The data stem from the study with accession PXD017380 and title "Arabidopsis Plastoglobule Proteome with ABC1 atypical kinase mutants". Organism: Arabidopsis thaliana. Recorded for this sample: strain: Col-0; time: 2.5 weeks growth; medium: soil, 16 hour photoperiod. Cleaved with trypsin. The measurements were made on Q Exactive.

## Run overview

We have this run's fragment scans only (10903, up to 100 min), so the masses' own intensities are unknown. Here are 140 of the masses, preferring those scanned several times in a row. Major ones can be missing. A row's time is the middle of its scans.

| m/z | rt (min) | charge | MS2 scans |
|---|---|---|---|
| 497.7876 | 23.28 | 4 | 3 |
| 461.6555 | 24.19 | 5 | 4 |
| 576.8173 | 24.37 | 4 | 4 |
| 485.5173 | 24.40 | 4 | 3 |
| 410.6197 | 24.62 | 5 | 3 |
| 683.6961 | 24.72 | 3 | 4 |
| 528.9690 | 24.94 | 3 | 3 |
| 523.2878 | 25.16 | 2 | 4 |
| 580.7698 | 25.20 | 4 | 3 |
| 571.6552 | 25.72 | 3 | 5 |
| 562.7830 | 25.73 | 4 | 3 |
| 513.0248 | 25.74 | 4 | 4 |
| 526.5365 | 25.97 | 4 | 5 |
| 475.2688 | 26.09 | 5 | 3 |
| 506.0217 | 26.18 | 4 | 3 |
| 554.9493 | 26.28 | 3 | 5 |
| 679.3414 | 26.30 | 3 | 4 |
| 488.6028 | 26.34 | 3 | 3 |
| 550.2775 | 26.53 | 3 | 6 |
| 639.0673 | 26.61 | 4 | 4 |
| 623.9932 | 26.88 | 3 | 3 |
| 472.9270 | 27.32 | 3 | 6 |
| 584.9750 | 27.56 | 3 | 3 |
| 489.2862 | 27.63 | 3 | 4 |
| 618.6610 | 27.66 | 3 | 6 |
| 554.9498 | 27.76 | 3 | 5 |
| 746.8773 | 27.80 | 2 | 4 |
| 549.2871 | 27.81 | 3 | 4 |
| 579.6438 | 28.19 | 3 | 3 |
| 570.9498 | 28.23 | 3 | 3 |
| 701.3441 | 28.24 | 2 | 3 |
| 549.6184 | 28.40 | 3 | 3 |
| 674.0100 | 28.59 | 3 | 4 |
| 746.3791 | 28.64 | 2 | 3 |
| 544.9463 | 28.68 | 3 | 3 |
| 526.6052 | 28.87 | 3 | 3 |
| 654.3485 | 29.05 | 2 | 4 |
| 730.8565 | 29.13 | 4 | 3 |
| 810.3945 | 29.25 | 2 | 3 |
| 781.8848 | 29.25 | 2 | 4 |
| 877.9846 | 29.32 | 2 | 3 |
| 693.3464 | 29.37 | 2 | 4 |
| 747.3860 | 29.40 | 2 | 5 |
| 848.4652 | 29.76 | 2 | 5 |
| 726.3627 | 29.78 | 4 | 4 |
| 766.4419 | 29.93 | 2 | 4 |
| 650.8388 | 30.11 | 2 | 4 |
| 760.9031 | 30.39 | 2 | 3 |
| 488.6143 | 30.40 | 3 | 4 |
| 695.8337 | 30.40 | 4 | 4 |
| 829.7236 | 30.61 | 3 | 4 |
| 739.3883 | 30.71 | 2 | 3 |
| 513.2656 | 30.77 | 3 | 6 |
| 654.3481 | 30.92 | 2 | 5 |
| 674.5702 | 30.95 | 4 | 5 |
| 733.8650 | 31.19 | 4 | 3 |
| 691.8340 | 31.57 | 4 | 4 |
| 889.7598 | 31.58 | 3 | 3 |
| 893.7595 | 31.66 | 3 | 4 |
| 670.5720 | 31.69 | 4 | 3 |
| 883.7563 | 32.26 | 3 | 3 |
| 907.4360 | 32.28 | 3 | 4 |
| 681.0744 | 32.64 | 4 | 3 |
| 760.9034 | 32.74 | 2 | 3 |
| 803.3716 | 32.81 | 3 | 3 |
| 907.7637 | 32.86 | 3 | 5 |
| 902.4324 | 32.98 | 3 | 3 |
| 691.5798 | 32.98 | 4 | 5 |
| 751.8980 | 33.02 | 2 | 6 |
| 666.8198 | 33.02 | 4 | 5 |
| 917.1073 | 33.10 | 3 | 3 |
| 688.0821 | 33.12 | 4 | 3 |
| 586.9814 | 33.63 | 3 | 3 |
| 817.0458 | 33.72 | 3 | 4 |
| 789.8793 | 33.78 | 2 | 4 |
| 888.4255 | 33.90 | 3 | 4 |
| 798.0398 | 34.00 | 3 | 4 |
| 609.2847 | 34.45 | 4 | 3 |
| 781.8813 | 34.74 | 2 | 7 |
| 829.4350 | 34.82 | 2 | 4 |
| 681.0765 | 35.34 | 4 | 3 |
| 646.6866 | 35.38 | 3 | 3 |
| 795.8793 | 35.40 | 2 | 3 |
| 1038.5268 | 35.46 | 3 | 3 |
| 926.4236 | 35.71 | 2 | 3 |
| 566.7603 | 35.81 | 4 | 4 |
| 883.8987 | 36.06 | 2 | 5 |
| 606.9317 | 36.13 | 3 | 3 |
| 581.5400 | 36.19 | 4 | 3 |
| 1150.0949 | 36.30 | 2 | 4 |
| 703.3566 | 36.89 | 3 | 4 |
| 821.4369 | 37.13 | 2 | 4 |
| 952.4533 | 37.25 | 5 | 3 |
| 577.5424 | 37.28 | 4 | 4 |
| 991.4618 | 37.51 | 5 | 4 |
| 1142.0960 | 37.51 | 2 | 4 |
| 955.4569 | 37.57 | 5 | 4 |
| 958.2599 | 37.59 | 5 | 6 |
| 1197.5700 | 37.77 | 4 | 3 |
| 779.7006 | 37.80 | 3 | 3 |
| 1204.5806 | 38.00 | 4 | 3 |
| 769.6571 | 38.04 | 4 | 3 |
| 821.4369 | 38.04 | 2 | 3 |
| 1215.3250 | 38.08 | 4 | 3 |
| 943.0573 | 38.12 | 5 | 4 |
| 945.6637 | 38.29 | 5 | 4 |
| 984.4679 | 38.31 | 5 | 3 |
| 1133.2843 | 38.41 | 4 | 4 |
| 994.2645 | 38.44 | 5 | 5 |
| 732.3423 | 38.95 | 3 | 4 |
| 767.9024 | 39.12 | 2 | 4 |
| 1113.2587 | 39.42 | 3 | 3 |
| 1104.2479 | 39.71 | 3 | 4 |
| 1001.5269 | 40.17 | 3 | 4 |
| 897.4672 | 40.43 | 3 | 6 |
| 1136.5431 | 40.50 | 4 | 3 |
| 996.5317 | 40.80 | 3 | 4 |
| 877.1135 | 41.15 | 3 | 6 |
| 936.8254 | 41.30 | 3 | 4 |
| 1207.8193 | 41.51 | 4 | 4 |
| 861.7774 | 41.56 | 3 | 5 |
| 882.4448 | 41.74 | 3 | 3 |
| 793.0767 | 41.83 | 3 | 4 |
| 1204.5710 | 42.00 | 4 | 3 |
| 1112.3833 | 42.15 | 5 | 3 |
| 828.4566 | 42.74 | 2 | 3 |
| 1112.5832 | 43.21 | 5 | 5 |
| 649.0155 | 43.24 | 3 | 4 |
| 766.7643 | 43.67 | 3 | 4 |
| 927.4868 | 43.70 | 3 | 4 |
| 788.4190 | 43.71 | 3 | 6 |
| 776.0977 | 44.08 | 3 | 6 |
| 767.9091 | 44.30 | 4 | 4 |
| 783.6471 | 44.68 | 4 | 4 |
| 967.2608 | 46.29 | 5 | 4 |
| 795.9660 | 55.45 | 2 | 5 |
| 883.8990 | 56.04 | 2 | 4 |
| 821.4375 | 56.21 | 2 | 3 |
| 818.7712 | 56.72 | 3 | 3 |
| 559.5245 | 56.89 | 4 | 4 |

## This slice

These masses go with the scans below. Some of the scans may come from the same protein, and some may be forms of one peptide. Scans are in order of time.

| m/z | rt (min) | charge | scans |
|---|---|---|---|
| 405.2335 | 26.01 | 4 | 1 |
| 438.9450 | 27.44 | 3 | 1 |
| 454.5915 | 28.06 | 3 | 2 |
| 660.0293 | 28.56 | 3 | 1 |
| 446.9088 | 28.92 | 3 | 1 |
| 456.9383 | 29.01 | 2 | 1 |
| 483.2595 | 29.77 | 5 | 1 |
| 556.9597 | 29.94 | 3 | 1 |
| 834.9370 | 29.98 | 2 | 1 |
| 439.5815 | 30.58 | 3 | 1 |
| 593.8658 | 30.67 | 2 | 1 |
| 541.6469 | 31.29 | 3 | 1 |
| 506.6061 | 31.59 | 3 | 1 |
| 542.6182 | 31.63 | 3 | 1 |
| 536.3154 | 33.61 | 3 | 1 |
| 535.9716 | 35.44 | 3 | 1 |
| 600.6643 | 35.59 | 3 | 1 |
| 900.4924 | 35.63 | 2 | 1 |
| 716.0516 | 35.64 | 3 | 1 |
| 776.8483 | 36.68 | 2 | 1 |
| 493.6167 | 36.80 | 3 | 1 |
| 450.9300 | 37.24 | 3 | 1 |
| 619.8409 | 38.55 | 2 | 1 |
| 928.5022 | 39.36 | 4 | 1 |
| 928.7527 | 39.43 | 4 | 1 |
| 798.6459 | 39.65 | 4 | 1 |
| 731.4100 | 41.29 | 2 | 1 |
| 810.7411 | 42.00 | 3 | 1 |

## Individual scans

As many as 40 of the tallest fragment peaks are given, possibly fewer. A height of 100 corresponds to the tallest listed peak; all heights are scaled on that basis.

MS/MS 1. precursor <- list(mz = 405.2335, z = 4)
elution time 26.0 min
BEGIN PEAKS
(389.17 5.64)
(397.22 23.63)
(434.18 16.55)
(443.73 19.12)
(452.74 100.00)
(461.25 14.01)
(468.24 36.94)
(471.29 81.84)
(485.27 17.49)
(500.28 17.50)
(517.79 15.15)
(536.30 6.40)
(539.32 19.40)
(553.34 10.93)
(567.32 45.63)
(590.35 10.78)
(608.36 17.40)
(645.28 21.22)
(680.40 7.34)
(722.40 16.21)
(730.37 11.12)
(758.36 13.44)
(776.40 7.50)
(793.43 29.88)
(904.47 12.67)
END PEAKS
Best match: QKLDVLQANHPNLK
Confidence: high, 99%
Interpreted peaks: y(8)-NH3++ = 452.74, y(4)+ = 471.29, b(4)-NH3+ = 468.24, y(7)+ = 793.43, y(7)++ = 397.22, b(4)+ = 485.27, y(5)+ = 608.36, y(6)+ = 722.40, y(9)++ = 517.79, y(8)++ = 461.25, y(8)-NH3+ = 904.47, b(6)-NH3+ = 680.40

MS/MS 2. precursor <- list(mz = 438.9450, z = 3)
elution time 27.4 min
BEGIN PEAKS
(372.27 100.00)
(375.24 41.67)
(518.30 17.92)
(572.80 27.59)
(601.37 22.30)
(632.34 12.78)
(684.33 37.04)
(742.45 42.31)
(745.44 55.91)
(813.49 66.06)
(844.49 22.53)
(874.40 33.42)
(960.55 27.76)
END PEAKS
Best match: IKIFAGDVVPKK
Confidence: high, 99%
Interpreted peaks: y(3)+ = 372.27, y(8)+ = 813.49, b(7)+ = 745.44, y(7)+ = 742.45, y(9)+ = 960.55, b(8)+ = 844.49, y(11)++ = 601.37

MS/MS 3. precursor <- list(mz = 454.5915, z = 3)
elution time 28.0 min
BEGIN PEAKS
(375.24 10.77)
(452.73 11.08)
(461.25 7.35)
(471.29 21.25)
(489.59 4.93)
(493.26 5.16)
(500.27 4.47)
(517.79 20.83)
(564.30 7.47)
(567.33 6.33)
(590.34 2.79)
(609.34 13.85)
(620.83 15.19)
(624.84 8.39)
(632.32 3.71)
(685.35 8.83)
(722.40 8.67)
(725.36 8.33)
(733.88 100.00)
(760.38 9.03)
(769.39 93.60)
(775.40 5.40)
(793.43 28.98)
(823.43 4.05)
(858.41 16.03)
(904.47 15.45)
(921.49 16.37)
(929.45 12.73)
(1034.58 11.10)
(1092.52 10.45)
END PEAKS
Against scan 1, the neutral mass is about 256.15 Da lighter. The peaks in common include scan 1's y(4)+, y(6)+, y(7)+, y(8)++ and y(9)++.
Best match: LDVLQANHPNLK
Confidence: high, 99%
Interpreted peaks: y(7)+ = 793.43, y(4)+ = 471.29, y(9)++ = 517.79, y(8)+ = 921.49, y(8)-NH3+ = 904.47, y(9)+ = 1034.58, y(6)+ = 722.40, y(11)++ = 624.84, y(8)++ = 461.25, y(10)++ = 567.33

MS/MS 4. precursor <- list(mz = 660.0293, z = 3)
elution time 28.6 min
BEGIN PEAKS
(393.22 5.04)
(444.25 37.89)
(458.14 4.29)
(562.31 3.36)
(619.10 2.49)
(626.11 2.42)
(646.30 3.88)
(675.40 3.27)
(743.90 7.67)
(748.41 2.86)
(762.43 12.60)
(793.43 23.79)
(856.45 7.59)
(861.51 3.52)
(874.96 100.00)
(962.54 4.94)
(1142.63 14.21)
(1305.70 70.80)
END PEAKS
Best match: TKYVIRPYTPISDPEAK
Confidence: fairly high, 90%
Interpreted peaks: y(15)++ = 874.96, y(4)+ = 444.25, y(14)++ = 793.43, y(13)++ = 743.90, y(8)+ = 856.45, b(3)+ = 393.22, y(6)+ = 646.30

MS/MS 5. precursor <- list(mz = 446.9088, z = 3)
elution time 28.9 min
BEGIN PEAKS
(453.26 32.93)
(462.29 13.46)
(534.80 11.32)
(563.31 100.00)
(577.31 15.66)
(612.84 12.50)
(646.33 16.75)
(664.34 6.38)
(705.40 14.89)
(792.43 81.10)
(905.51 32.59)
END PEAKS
Best match: GGVGYISKDMALK
Confidence: high, 99%
Interpreted peaks: y(10)++ = 563.31, y(7)+ = 792.43, y(8)++ = 453.26, y(8)+ = 905.51, y(5)+ = 577.31, y(6)+ = 705.40, y(11)++ = 612.84, y(9)++ = 534.80

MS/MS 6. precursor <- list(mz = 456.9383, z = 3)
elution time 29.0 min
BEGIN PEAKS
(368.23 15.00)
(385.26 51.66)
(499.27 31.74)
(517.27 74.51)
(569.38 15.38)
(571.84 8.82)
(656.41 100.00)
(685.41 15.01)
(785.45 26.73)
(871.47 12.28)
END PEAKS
Best match: SRVSSPVSALPLR
Confidence: fairly high, 90%
Interpreted peaks: y(6)+ = 656.41, b(5)+ = 517.27, y(3)+ = 385.26, b(5)-H2O+ = 499.27, y(5)+ = 569.38, y(3)-NH3+ = 368.23, b(9)+ = 871.47

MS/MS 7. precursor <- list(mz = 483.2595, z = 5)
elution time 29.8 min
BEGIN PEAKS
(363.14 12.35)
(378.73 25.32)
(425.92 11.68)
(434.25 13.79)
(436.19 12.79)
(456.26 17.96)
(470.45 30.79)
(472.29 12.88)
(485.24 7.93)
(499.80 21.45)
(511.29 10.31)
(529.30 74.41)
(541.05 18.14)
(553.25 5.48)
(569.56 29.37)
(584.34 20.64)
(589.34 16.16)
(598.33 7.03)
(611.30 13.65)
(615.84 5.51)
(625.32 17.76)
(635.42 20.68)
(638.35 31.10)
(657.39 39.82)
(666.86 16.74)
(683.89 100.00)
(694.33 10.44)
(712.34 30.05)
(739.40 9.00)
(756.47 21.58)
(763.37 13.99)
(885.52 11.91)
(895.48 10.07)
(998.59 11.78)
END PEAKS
Best match: M[Oxidation]SQHFASLKPGDVLEVKGPVEK
Confidence: fairly high, 90%
Interpreted peaks: y(13)++ = 683.89, y(5)+ = 529.30, y(6)+ = 657.39, y(18)+++ = 638.35, y(7)++ = 378.73, y(7)+ = 756.47, y(9)++ = 499.80, y(13)+++ = 456.26, y(17)+++ = 589.34, y(8)-H2O++ = 434.25, internal PGDVLE = 611.30, b(4)-CH4SO+ = 436.19, y(8)+ = 885.52, y(9)+ = 998.59, y(5)-H2O+ = 511.29, y(14)-NH3++ = 739.40, y(11)-NH3++ = 598.33

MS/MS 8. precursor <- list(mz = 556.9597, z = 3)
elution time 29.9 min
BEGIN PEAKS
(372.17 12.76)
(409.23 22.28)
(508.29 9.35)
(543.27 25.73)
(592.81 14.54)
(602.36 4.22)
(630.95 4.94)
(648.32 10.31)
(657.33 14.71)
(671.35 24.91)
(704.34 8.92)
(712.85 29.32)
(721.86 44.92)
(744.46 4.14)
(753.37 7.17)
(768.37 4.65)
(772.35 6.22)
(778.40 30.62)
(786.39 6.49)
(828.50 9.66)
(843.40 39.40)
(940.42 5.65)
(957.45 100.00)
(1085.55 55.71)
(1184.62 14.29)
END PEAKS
Best match: ILEEVKNGDYVAYR
Confidence: high, 99%
Interpreted peaks: y(8)+ = 957.45, y(9)+ = 1085.55, y(12)++ = 721.86, y(7)+ = 843.40, y(13)++ = 778.40, y(12)-H2O++ = 712.85, y(9)++ = 543.27, y(5)+ = 671.35, y(3)+ = 409.23, y(11)++ = 657.33, y(10)++ = 592.81, y(10)+ = 1184.62, y(11)-H2O++ = 648.32, y(4)+ = 508.29, y(6)+ = 786.39, y(8)-NH3+ = 940.42, y(6)-H2O+ = 768.37

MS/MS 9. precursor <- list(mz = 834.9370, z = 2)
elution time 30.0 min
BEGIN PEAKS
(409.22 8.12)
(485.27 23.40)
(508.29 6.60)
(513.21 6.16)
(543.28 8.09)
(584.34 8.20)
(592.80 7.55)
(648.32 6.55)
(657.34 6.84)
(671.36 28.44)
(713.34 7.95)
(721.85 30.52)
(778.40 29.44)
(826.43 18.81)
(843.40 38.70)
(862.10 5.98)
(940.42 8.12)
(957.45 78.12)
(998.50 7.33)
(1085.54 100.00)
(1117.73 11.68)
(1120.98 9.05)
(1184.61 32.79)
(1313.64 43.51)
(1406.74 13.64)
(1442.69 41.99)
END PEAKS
The same neutral mass as scan 8, in a different charge state and at about the same time. Shared peaks include that scan's y(5)+, y(7)+, y(8)+, y(9)+, y(9)++, y(10)+, y(12)++ and y(13)++.
Best match: ILEEVKNGDYVAYR
Confidence: high, 99%
Interpreted peaks: y(9)+ = 1085.54, y(8)+ = 957.45, y(11)+ = 1313.64, y(12)+ = 1442.69, y(7)+ = 843.40, y(10)+ = 1184.61, y(12)++ = 721.85, y(13)++ = 778.40, y(5)+ = 671.36, b(4)+ = 485.27, p-NH3++ = 826.43, b(5)+ = 584.34, y(3)+ = 409.22, y(8)-NH3+ = 940.42, y(9)++ = 543.28, y(12)-NH3++ = 713.34, y(10)++ = 592.80, b(9)+ = 998.50, b(12)-H2O++ = 657.34, y(4)+ = 508.29, y(11)-H2O++ = 648.32

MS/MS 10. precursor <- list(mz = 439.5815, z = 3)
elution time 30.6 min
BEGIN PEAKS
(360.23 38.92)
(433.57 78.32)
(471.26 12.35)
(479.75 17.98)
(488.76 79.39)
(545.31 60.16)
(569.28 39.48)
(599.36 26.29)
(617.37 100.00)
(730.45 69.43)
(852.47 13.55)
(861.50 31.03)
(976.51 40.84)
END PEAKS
Best match: QVLDMIEKGGVK
Confidence: high, 99%
Interpreted peaks: y(6)+ = 617.37, y(9)++ = 488.76, p-H2O+++ = 433.57, y(7)+ = 730.45, y(10)++ = 545.31, y(9)+ = 976.51, b(5)-H2O+ = 569.28, y(4)+ = 360.23, y(8)+ = 861.50, y(6)-H2O+ = 599.36, y(9)-H2O++ = 479.75

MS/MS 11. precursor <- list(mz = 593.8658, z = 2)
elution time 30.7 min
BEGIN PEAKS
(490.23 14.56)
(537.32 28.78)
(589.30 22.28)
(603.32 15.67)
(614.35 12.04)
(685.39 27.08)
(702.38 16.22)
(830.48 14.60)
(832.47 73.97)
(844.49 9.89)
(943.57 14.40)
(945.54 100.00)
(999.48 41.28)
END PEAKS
Against scan 2, the neutral mass is about 128.10 Da lighter. Shared peaks include that scan's b(8)+. Moved by the same mass, divided by the ion's charge: scan 2's y(7)+ to 614.35 (y(6)+ here), y(8)+ to 685.39 (y(7)+ here), y(9)+ to 832.47 (y(8)+ here), y(11)++ to 537.32 (y(10)++ here).
Best match: IKIFAGDVVPK
Confidence: high, 99%
Interpreted peaks: y(9)+ = 945.54, y(8)+ = 832.47, y(10)++ = 537.32, y(7)+ = 685.39, b(9)+ = 943.57, y(6)+ = 614.35, b(8)+ = 844.49

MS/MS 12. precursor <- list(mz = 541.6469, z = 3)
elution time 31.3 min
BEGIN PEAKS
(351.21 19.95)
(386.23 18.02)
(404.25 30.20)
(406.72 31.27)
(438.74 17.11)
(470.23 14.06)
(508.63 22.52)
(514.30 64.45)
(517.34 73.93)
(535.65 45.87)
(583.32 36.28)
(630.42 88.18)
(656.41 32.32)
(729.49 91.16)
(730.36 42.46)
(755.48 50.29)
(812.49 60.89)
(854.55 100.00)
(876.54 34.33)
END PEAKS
Best match: QKTELFM[Oxidation]VLIEKK
Confidence: fairly high, 90%
Interpreted peaks: y(6)+ = 729.49, y(5)+ = 630.42, y(4)+ = 517.34, p-H2O+++ = 535.65, b(5)-NH3+ = 583.32, y(7)+ = 876.54, y(3)+ = 404.25, b(4)-NH3+ = 470.23

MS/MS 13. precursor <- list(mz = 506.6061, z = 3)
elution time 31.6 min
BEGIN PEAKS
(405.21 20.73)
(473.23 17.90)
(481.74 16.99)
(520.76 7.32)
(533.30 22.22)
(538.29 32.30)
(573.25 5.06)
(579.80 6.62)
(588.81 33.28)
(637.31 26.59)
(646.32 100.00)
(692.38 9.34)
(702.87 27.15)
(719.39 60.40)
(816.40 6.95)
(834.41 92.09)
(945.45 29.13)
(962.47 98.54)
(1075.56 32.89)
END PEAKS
Best match: LIDTLQDWKTER
Confidence: high, 99%
Interpreted peaks: y(10)++ = 646.32, y(7)+ = 962.47, y(6)+ = 834.41, y(5)+ = 719.39, y(9)++ = 588.81, y(8)+ = 1075.56, y(8)++ = 538.29, y(7)-NH3+ = 945.45, y(11)++ = 702.87, y(10)-H2O++ = 637.31, y(4)+ = 533.30, y(3)+ = 405.21, y(7)-NH3++ = 473.23, y(7)++ = 481.74, y(6)-H2O+ = 816.40, y(9)-H2O++ = 579.80

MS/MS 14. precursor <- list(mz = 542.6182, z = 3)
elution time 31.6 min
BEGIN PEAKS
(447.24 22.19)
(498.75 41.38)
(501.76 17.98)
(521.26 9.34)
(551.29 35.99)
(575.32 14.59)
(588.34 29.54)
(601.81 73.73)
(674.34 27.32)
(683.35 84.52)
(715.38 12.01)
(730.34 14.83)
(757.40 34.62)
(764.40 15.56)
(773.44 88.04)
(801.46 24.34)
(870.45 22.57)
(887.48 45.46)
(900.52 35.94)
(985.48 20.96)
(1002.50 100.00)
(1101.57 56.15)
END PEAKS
Best match: IFYTVDNPTKNWK
Confidence: high, 99%
Interpreted peaks: y(8)+ = 1002.50, y(6)+ = 773.44, y(11)++ = 683.35, y(10)++ = 601.81, y(9)+ = 1101.57, y(7)+ = 887.48, y(9)++ = 551.29, y(11)-H2O++ = 674.34, y(7)-NH3+ = 870.45, y(3)+ = 447.24, y(8)-NH3+ = 985.48, y(8)++ = 501.76

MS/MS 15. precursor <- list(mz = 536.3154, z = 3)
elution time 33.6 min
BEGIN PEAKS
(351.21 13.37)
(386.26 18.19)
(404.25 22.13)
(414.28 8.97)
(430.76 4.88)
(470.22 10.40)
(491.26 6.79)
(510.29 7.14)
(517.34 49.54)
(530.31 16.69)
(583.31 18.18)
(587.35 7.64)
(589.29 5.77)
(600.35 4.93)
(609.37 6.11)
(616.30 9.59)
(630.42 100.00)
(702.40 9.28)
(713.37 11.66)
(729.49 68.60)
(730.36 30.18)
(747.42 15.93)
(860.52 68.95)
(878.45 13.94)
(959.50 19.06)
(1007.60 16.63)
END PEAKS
Relative to scan 12, the neutral mass is about 15.99 Da lighter. Recurring here: scan 12's y(3)+, y(4)+, y(5)+ and y(6)+.
Best match: QKTELFMVLIEKK
Confidence: high, 99%
Interpreted peaks: y(5)+ = 630.42, y(7)+ = 860.52, y(6)+ = 729.49, y(4)+ = 517.34, y(3)+ = 404.25, b(8)-H2O+ = 959.50, b(5)-NH3+ = 583.31, p-H2O+++ = 530.31, y(8)+ = 1007.60, b(7)+ = 878.45, b(4)-NH3+ = 470.22, y(7)++ = 430.76

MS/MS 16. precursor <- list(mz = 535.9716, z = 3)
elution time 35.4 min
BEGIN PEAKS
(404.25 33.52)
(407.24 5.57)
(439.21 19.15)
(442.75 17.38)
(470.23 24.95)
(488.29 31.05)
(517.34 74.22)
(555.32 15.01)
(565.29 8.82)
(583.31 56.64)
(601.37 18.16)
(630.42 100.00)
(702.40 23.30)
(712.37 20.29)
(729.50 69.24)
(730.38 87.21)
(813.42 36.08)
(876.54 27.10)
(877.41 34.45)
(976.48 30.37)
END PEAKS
Compared with scan 12, the neutral mass is about 17.03 Da lighter. Recurring here: scan 12's y(3)+, y(4)+, y(5)+, y(6)+ and y(7)+.
Best match: [Gln->pyro-Glu]-QKTELFM[Oxidation]VLIEKK
Confidence: high, 99%
Interpreted peaks: y(5)+ = 630.42, b(6)+ = 730.38, y(4)+ = 517.34, y(6)+ = 729.50, b(5)+ = 583.31, b(7)-CH4SO+ = 813.42, b(7)+ = 877.41, y(3)+ = 404.25, b(8)+ = 976.48, y(7)+ = 876.54, b(4)+ = 470.23, b(6)-H2O+ = 712.37, b(7)++ = 439.21, a(5)+ = 555.32, b(5)-H2O+ = 565.29

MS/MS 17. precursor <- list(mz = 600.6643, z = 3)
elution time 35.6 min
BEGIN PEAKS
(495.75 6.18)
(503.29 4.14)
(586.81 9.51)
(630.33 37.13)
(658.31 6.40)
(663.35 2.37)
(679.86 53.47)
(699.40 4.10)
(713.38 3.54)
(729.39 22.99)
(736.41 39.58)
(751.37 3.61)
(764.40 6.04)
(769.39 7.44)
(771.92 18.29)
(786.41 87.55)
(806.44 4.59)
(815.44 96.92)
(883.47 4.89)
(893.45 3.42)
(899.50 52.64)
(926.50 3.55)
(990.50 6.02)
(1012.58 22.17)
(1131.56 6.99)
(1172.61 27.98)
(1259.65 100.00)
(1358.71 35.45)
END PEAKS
Best match: AVSAIVSC[Carbamidomethyl]LLGPERAEK
Confidence: high, 99%
Interpreted peaks: y(11)+ = 1259.65, y(15)++ = 815.44, y(7)+ = 786.41, y(12)++ = 679.86, y(8)+ = 899.50, y(13)++ = 736.41, y(11)++ = 630.33, y(12)+ = 1358.71, y(10)+ = 1172.61, y(6)+ = 729.39, y(9)+ = 1012.58, y(14)++ = 771.92, y(10)++ = 586.81, y(7)-NH3+ = 769.39, b(9)-H2O+ = 883.47, y(15)-H2O++ = 806.44, y(4)+ = 503.29

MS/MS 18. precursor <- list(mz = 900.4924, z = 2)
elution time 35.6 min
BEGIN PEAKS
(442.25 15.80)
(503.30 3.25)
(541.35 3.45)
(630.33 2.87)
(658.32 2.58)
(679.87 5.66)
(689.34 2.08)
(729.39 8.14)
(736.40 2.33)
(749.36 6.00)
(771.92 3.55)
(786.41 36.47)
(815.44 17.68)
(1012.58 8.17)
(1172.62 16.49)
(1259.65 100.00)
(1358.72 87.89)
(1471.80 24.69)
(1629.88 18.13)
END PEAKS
The same neutral mass as scan 17, in a different charge state and at about the same time. Recurring here: that scan's y(10)+, y(11)+, y(11)++, y(12)+, y(12)++, y(13)++, y(14)++ and y(15)++.
Best match: AVSAIVSC[Carbamidomethyl]LLGPERAEK
Confidence: high, 99%
Interpreted peaks: y(11)+ = 1259.65, y(12)+ = 1358.72, y(7)+ = 786.41, y(13)+ = 1471.80, y(15)+ = 1629.88, y(15)++ = 815.44, y(10)+ = 1172.62, y(9)+ = 1012.58, y(6)+ = 729.39, y(12)++ = 679.87, y(14)++ = 771.92, b(6)+ = 541.35, y(4)+ = 503.30, y(11)++ = 630.33, y(13)++ = 736.40

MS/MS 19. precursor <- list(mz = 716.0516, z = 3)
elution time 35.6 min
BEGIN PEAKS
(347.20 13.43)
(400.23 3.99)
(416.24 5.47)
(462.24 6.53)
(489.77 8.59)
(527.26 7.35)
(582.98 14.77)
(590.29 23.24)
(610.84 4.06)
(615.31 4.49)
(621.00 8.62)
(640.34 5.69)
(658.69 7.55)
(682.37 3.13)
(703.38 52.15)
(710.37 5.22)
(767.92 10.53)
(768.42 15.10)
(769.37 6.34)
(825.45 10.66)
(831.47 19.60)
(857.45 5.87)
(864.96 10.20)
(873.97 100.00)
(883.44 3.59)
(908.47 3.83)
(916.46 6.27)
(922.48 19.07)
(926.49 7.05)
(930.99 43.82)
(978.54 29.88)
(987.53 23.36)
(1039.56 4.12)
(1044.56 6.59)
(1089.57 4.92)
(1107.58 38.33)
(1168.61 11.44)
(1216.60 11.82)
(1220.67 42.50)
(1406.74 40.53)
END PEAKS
Best match: TALNPDKWLEFKLQDTAR
Confidence: high, 99%
Interpreted peaks: y(14)++ = 873.97, y(6)+ = 703.38, y(15)++ = 930.99, y(10)+ = 1220.67, y(11)+ = 1406.74, y(9)+ = 1107.58, y(8)+ = 978.54, y(16)++ = 987.53, y(5)+ = 590.29, y(7)+ = 831.47, y(15)-NH3++ = 922.48, y(12)++ isotope = 768.42, y(3)+ = 347.20, b(10)+ = 1168.61, y(13)++ = 825.45, y(12)++ = 767.92, y(14)-H2O++ = 864.96, y(8)++ = 489.77, y(16)+++ = 658.69, internal PDKW = 527.26, b(8)+ = 926.49, y(4)+ = 462.24, internal PDKWL = 640.34, y(7)++ = 416.24, p-NH3+++ = 710.37, y(9)-H2O+ = 1089.57, b(9)+ = 1039.56, y(10)++ = 610.84, b(8)-H2O+ = 908.47, y(17)+++ = 682.37

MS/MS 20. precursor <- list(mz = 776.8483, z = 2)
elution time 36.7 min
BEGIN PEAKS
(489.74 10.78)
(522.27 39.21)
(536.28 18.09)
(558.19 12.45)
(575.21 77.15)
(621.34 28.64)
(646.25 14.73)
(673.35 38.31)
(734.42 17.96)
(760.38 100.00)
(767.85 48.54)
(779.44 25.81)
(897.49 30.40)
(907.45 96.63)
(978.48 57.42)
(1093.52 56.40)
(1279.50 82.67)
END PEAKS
Best match: [Gln->pyro-Glu]-QAYNDAFSHFDVR
Confidence: high, 99%
Interpreted peaks: y(6)+ = 760.38, y(7)+ = 907.45, b(11)+ = 1279.50, b(5)+ = 575.21, y(8)+ = 978.48, y(9)+ = 1093.52, p-H2O++ = 767.85, y(5)+ = 673.35, y(4)+ = 536.28, b(6)+ = 646.25, b(5)-NH3+ = 558.19, y(8)++ = 489.74

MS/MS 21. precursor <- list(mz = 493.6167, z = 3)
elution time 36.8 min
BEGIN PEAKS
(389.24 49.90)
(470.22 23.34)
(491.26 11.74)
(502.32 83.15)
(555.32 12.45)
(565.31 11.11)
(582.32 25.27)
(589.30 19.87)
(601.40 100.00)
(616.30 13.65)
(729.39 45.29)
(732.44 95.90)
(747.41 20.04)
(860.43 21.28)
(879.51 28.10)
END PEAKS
Relative to scan 15, this peptide measures about 128.10 Da lighter. Shifted by that mass: scan 15's y(4)+ to 389.24 (y(3)+ here), y(5)+ to 502.32 (y(4)+ here), y(6)+ to 601.40 (y(5)+ here), y(7)+ to 732.44 (y(6)+ here), y(8)+ to 879.51 (y(7)+ here).
Best match: QKTELFMVLIEK
Confidence: fairly high, 90%
Interpreted peaks: y(5)+ = 601.40, y(6)+ = 732.44, y(4)+ = 502.32, y(3)+ = 389.24, b(6)-H2O+ = 729.39, y(7)+ = 879.51, b(5)-H2O+ = 582.32, b(7)-H2O+ = 860.43, b(6)+ = 747.41

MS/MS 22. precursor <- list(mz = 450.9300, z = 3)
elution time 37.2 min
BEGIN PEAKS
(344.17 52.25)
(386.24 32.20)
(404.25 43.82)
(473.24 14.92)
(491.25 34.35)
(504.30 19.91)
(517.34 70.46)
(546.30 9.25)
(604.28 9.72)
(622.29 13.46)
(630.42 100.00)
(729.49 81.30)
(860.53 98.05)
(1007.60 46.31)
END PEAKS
Compared with scan 15, the neutral mass is about 256.16 Da lighter. Shared peaks include that scan's y(3)+, y(4)+, y(5)+, y(6)+, y(7)+ and y(8)+. Moved by the same mass: scan 15's b(7)+ to 622.29 (b(5)+ here).
Best match: TELFMVLIEKK
Confidence: high, 98%
Interpreted peaks: y(5)+ = 630.42, y(7)+ = 860.53, y(6)+ = 729.49, y(4)+ = 517.34, y(8)+ = 1007.60, y(3)+ = 404.25, b(4)+ = 491.25, y(3)-H2O+ = 386.24, y(8)++ = 504.30, b(4)-H2O+ = 473.24, b(5)+ = 622.29, b(5)-H2O+ = 604.28

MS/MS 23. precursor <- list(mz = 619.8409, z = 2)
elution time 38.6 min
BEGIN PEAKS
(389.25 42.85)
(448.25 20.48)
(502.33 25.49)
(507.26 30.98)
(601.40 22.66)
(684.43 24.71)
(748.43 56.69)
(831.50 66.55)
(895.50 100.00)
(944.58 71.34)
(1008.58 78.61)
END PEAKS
Against scan 22, the neutral mass is about 112.10 Da lighter. Moved by the same mass, divided by the ion's charge: scan 22's y(7)+ to 748.43 (y(6)+ here), y(8)+ to 895.50 (y(7)+ here), y(8)++ to 448.25 (y(7)++ here).
Best match: TELFM[Oxidation]VLIEK
Confidence: high, 99%
Interpreted peaks: y(7)+ = 895.50, y(8)+ = 1008.58, y(8)-CH4SO+ = 944.58, y(7)-CH4SO+ = 831.50, y(6)+ = 748.43, y(3)+ = 389.25, y(4)+ = 502.33, y(5)+ = 601.40, y(7)++ = 448.25

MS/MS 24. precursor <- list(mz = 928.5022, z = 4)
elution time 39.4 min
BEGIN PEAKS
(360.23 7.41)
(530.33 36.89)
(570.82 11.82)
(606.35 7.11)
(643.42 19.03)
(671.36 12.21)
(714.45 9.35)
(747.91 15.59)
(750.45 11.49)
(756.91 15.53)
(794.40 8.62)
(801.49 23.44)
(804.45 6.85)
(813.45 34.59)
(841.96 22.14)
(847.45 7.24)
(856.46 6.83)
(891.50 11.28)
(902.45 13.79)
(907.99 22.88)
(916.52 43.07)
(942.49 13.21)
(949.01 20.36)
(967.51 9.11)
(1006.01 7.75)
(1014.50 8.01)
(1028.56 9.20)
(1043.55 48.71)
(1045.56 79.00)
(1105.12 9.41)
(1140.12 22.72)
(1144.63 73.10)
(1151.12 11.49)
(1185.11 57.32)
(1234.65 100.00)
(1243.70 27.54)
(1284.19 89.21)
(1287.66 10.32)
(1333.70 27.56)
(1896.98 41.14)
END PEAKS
Best match: KKPDPAIYNLAAETLGVDPSKC[Carbamidomethyl]VVVEDSAIGLAAAK
Confidence: high, 99%
Interpreted peaks: b(23)++ = 1234.65, b(24)++ = 1284.19, y(11)+ = 1045.56, y(12)+ = 1144.63, b(22)++ = 1185.11, y(21)++ = 1043.55, y(10)+ = 916.52, b(18)+ = 1896.98, y(6)+ = 530.33, b(15)++ = 813.45, b(25)++ = 1333.70, y(13)+ = 1243.70, y(9)+ = 801.49, y(18)++ = 907.99, b(16)++ = 841.96, b(18)++ = 949.01, y(7)+ = 643.42, b(14)-H2O++ = 747.91, b(14)++ = 756.91, internal PSKC[Carbamidomethyl]VV = 671.36, b(10)++ = 570.82, b(7)+ = 750.45, b(17)++ = 891.50, y(8)+ = 714.45, y(4)+ = 360.23, b(11)++ = 606.35, b(15)-H2O++ = 804.45, b(24)+++ = 856.46

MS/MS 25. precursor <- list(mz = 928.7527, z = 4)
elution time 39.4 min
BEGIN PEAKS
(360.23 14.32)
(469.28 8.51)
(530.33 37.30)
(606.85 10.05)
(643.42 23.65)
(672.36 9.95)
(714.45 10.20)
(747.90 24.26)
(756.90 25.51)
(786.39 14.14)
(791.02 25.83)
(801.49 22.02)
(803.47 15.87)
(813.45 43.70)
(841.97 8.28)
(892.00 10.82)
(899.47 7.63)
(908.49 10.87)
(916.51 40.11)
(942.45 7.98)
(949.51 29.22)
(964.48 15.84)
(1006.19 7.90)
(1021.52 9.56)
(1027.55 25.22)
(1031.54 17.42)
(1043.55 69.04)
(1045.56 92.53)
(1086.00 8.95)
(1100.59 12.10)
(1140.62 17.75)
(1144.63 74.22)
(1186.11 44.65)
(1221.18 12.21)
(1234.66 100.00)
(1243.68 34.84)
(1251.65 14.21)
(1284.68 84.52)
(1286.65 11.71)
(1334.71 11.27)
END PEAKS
Best match: KKPDPAIYNLAAETLGVDPSKC[Carbamidomethyl]VVVEDSAIGLAAAK via the M+1 peak
Confidence: fairly high, 90%
Interpreted peaks: b(23)++ = 1234.66, y(11)+ = 1045.56, y(12)+ = 1144.63, y(21)++ = 1043.55, b(15)++ = 813.45, y(10)+ = 916.51, y(6)+ = 530.33, y(13)+ = 1243.68, b(14)++ = 756.90, b(9)+ = 1027.55, b(14)-H2O++ = 747.90, y(7)+ = 643.42, y(9)+ = 801.49, y(8)+ = 714.45, b(4)+ = 469.28, b(16)++ = 841.97, y(10)-NH3+ = 899.47

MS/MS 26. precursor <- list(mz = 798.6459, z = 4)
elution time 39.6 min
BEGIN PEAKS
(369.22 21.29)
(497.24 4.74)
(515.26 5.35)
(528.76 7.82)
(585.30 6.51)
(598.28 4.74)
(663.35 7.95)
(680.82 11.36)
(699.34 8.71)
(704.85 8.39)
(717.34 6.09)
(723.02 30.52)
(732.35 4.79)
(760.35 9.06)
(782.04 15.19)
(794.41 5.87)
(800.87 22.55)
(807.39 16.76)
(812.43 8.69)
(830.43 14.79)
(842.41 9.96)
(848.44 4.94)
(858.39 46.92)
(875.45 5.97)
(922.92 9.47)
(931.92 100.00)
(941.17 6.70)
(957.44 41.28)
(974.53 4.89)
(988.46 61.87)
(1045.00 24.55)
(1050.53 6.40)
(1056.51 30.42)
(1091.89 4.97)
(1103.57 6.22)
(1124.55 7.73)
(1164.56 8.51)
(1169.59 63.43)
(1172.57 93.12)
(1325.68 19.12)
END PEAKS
Best match: SASSSLTTLPSALLFDC[Carbamidomethyl]DGVLVDTEKDGHR
Confidence: fairly high, 90%
Interpreted peaks: y(16)++ = 931.92, y(21)++ = 1172.57, y(10)+ = 1169.59, y(17)++ = 988.46, y(15)++ = 858.39, y(8)+ = 957.44, y(9)+ = 1056.51, y(18)++ = 1045.00, y(14)++ = 800.87, y(12)+ = 1325.68, y(21)+++ = 782.04, b(9)-H2O+ = 830.43, y(7)+ = 842.41, y(16)-H2O++ = 922.92, y(12)++ = 663.35, y(9)++ = 528.76, y(10)++ = 585.30, b(12)+ = 1103.57, b(8)-H2O+ = 717.34, b(6)-H2O+ = 515.26, b(9)+ = 848.44

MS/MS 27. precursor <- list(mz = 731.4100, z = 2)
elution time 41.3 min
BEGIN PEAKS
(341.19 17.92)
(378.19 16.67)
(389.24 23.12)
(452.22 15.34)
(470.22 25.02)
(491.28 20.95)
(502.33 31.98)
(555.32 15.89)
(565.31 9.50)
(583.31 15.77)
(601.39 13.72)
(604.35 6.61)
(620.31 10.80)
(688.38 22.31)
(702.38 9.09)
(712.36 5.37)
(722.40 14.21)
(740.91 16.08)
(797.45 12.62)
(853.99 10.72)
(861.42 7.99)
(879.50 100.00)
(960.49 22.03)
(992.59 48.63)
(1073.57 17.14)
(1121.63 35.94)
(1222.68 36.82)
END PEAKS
Against scan 21, this peptide measures about 17.02 Da lighter. Shared peaks include that scan's y(3)+, y(4)+, y(5)+ and y(7)+.
Best match: [Gln->pyro-Glu]-QKTELFMVLIEK
Confidence: high, 99%
Interpreted peaks: y(7)+ = 879.50, y(8)+ = 992.59, y(10)+ = 1222.68, y(9)+ = 1121.63, y(4)+ = 502.33, b(4)+ = 470.22, y(3)+ = 389.24, b(8)+ = 960.49, b(9)+ = 1073.57, internal FMV = 378.19, a(5)+ = 555.32, b(5)+ = 583.31, b(4)-H2O+ = 452.22, p-H2O++ = 722.40, y(5)+ = 601.39, b(5)-H2O+ = 565.31, b(7)+ = 861.42, b(6)-H2O+ = 712.36

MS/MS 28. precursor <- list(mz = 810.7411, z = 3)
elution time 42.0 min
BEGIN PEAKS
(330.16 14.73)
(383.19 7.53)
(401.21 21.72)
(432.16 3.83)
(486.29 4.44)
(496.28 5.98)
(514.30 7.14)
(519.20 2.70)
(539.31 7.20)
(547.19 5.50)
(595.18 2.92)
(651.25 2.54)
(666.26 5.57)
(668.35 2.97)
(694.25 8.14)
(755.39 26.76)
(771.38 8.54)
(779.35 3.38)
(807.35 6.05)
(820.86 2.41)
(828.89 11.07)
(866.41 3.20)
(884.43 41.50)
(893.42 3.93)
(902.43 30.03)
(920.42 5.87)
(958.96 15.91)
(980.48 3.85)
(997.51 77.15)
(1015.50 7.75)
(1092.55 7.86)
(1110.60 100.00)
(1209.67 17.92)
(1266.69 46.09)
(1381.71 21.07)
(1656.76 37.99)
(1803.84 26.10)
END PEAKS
Best match: SLEALIFDC[Carbamidomethyl]DGVILESENLHR
Confidence: high, 99%
Interpreted peaks: y(9)+ = 1110.60, y(8)+ = 997.51, y(11)+ = 1266.69, y(7)+ = 884.43, y(14)+ = 1656.76, y(15)++ = 902.43, y(6)+ = 755.39, y(15)+ = 1803.84, b(4)+ = 401.21, y(12)+ = 1381.71, y(10)+ = 1209.67, y(16)++ = 958.96, y(14)++ = 828.89, y(13)++ = 771.38, y(17)++ = 1015.50, b(4)-H2O+ = 383.19, y(4)+ = 539.31, b(5)+ = 514.30, b(5)-H2O+ = 496.28, a(5)+ = 486.29, y(15)-H2O++ = 893.42, y(8)-NH3+ = 980.48, internal C[Carbamidomethyl]DGV = 432.16, y(7)-H2O+ = 866.41, y(5)+ = 668.35

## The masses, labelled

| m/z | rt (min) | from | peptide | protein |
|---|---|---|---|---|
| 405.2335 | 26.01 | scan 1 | QKLDVLQANHPNLK | CBR2 |
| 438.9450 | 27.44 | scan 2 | IKIFAGDVVPKK | CBBY |
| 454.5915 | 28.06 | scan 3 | LDVLQANHPNLK | CBR2 |
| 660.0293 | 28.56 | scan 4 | TKYVIRPYTPISDPEAK | CBR2 |
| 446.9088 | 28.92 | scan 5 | GGVGYISKDMALK | CBR2 |
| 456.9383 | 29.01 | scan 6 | SRVSSPVSALPLR | At4g39970 |
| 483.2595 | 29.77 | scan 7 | M[Oxidation]SQHFASLKPGDVLEVKGPVEK | CBR2 |
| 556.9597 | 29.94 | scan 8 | ILEEVKNGDYVAYR | PUR5 |
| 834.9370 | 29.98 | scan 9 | ILEEVKNGDYVAYR | PUR5 |
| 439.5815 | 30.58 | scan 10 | QVLDMIEKGGVK | PUR5 |
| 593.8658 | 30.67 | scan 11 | IKIFAGDVVPK | CBBY |
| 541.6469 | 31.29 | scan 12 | QKTELFM[Oxidation]VLIEKK | CBBY |
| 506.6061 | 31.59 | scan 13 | LIDTLQDWKTER | At4g39970 |
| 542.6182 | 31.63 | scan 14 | IFYTVDNPTKNWK | CBR2 |
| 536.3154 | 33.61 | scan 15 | QKTELFMVLIEKK | CBBY |
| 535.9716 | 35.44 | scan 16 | [Gln->pyro-Glu]-QKTELFM[Oxidation]VLIEKK | CBBY |
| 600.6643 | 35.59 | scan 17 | AVSAIVSC[Carbamidomethyl]LLGPERAEK | CBBY |
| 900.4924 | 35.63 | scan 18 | AVSAIVSC[Carbamidomethyl]LLGPERAEK | CBBY |
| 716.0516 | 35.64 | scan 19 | TALNPDKWLEFKLQDTAR | CBR2 |
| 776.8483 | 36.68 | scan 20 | [Gln->pyro-Glu]-QAYNDAFSHFDVR | At4g39970 |
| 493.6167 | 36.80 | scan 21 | QKTELFMVLIEK | CBBY |
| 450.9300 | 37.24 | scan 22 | TELFMVLIEKK | CBBY |
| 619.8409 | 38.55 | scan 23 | TELFM[Oxidation]VLIEK | CBBY |
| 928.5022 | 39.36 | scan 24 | KKPDPAIYNLAAETLGVDPSKC[Carbamidomethyl]VVVEDSAIGLAAAK | CBBY |
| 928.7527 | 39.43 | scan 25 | KKPDPAIYNLAAETLGVDPSKC[Carbamidomethyl]VVVEDSAIGLAAAK via the M+1 peak | CBBY |
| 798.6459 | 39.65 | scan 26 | SASSSLTTLPSALLFDC[Carbamidomethyl]DGVLVDTEKDGHR | CBBY |
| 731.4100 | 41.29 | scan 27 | [Gln->pyro-Glu]-QKTELFMVLIEK | CBBY |
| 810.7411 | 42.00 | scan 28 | SLEALIFDC[Carbamidomethyl]DGVILESENLHR | At4g39970 |

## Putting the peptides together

- Scans 1, 3, 4, 5, 7, 14 and 19: 7 peptides of NADH-cytochrome b5 reductase-like protein (CBR2, P83291). These scans cover residues 71-88, 128-144, 159-180 and 236-275 of its 328 residues.
- Scans 2, 11, 12, 15, 16, 17, 18, 21, 22, 23, 24, 25, 26 and 27: 9 peptides of CBBY-like protein (CBBY, Q94K71). These scans cover residues 67-96, 160-172 and 204-267 of its 319 residues.
- Scans 6, 13, 20 and 28: 4 peptides of Haloacid dehalogenase-like hydrolase domain-containing protein At4g39970 (At4g39970, Q680K2). These scans cover residues 49-95 and 153-164 of its 316 residues.
- Scans 8, 9 and 10: 2 peptides of Phosphoribosylformylglycinamidine cyclo-ligase, chloroplastic (PUR5, Q05728). These scans cover residues 279-290 and 363-376 of its 389 residues.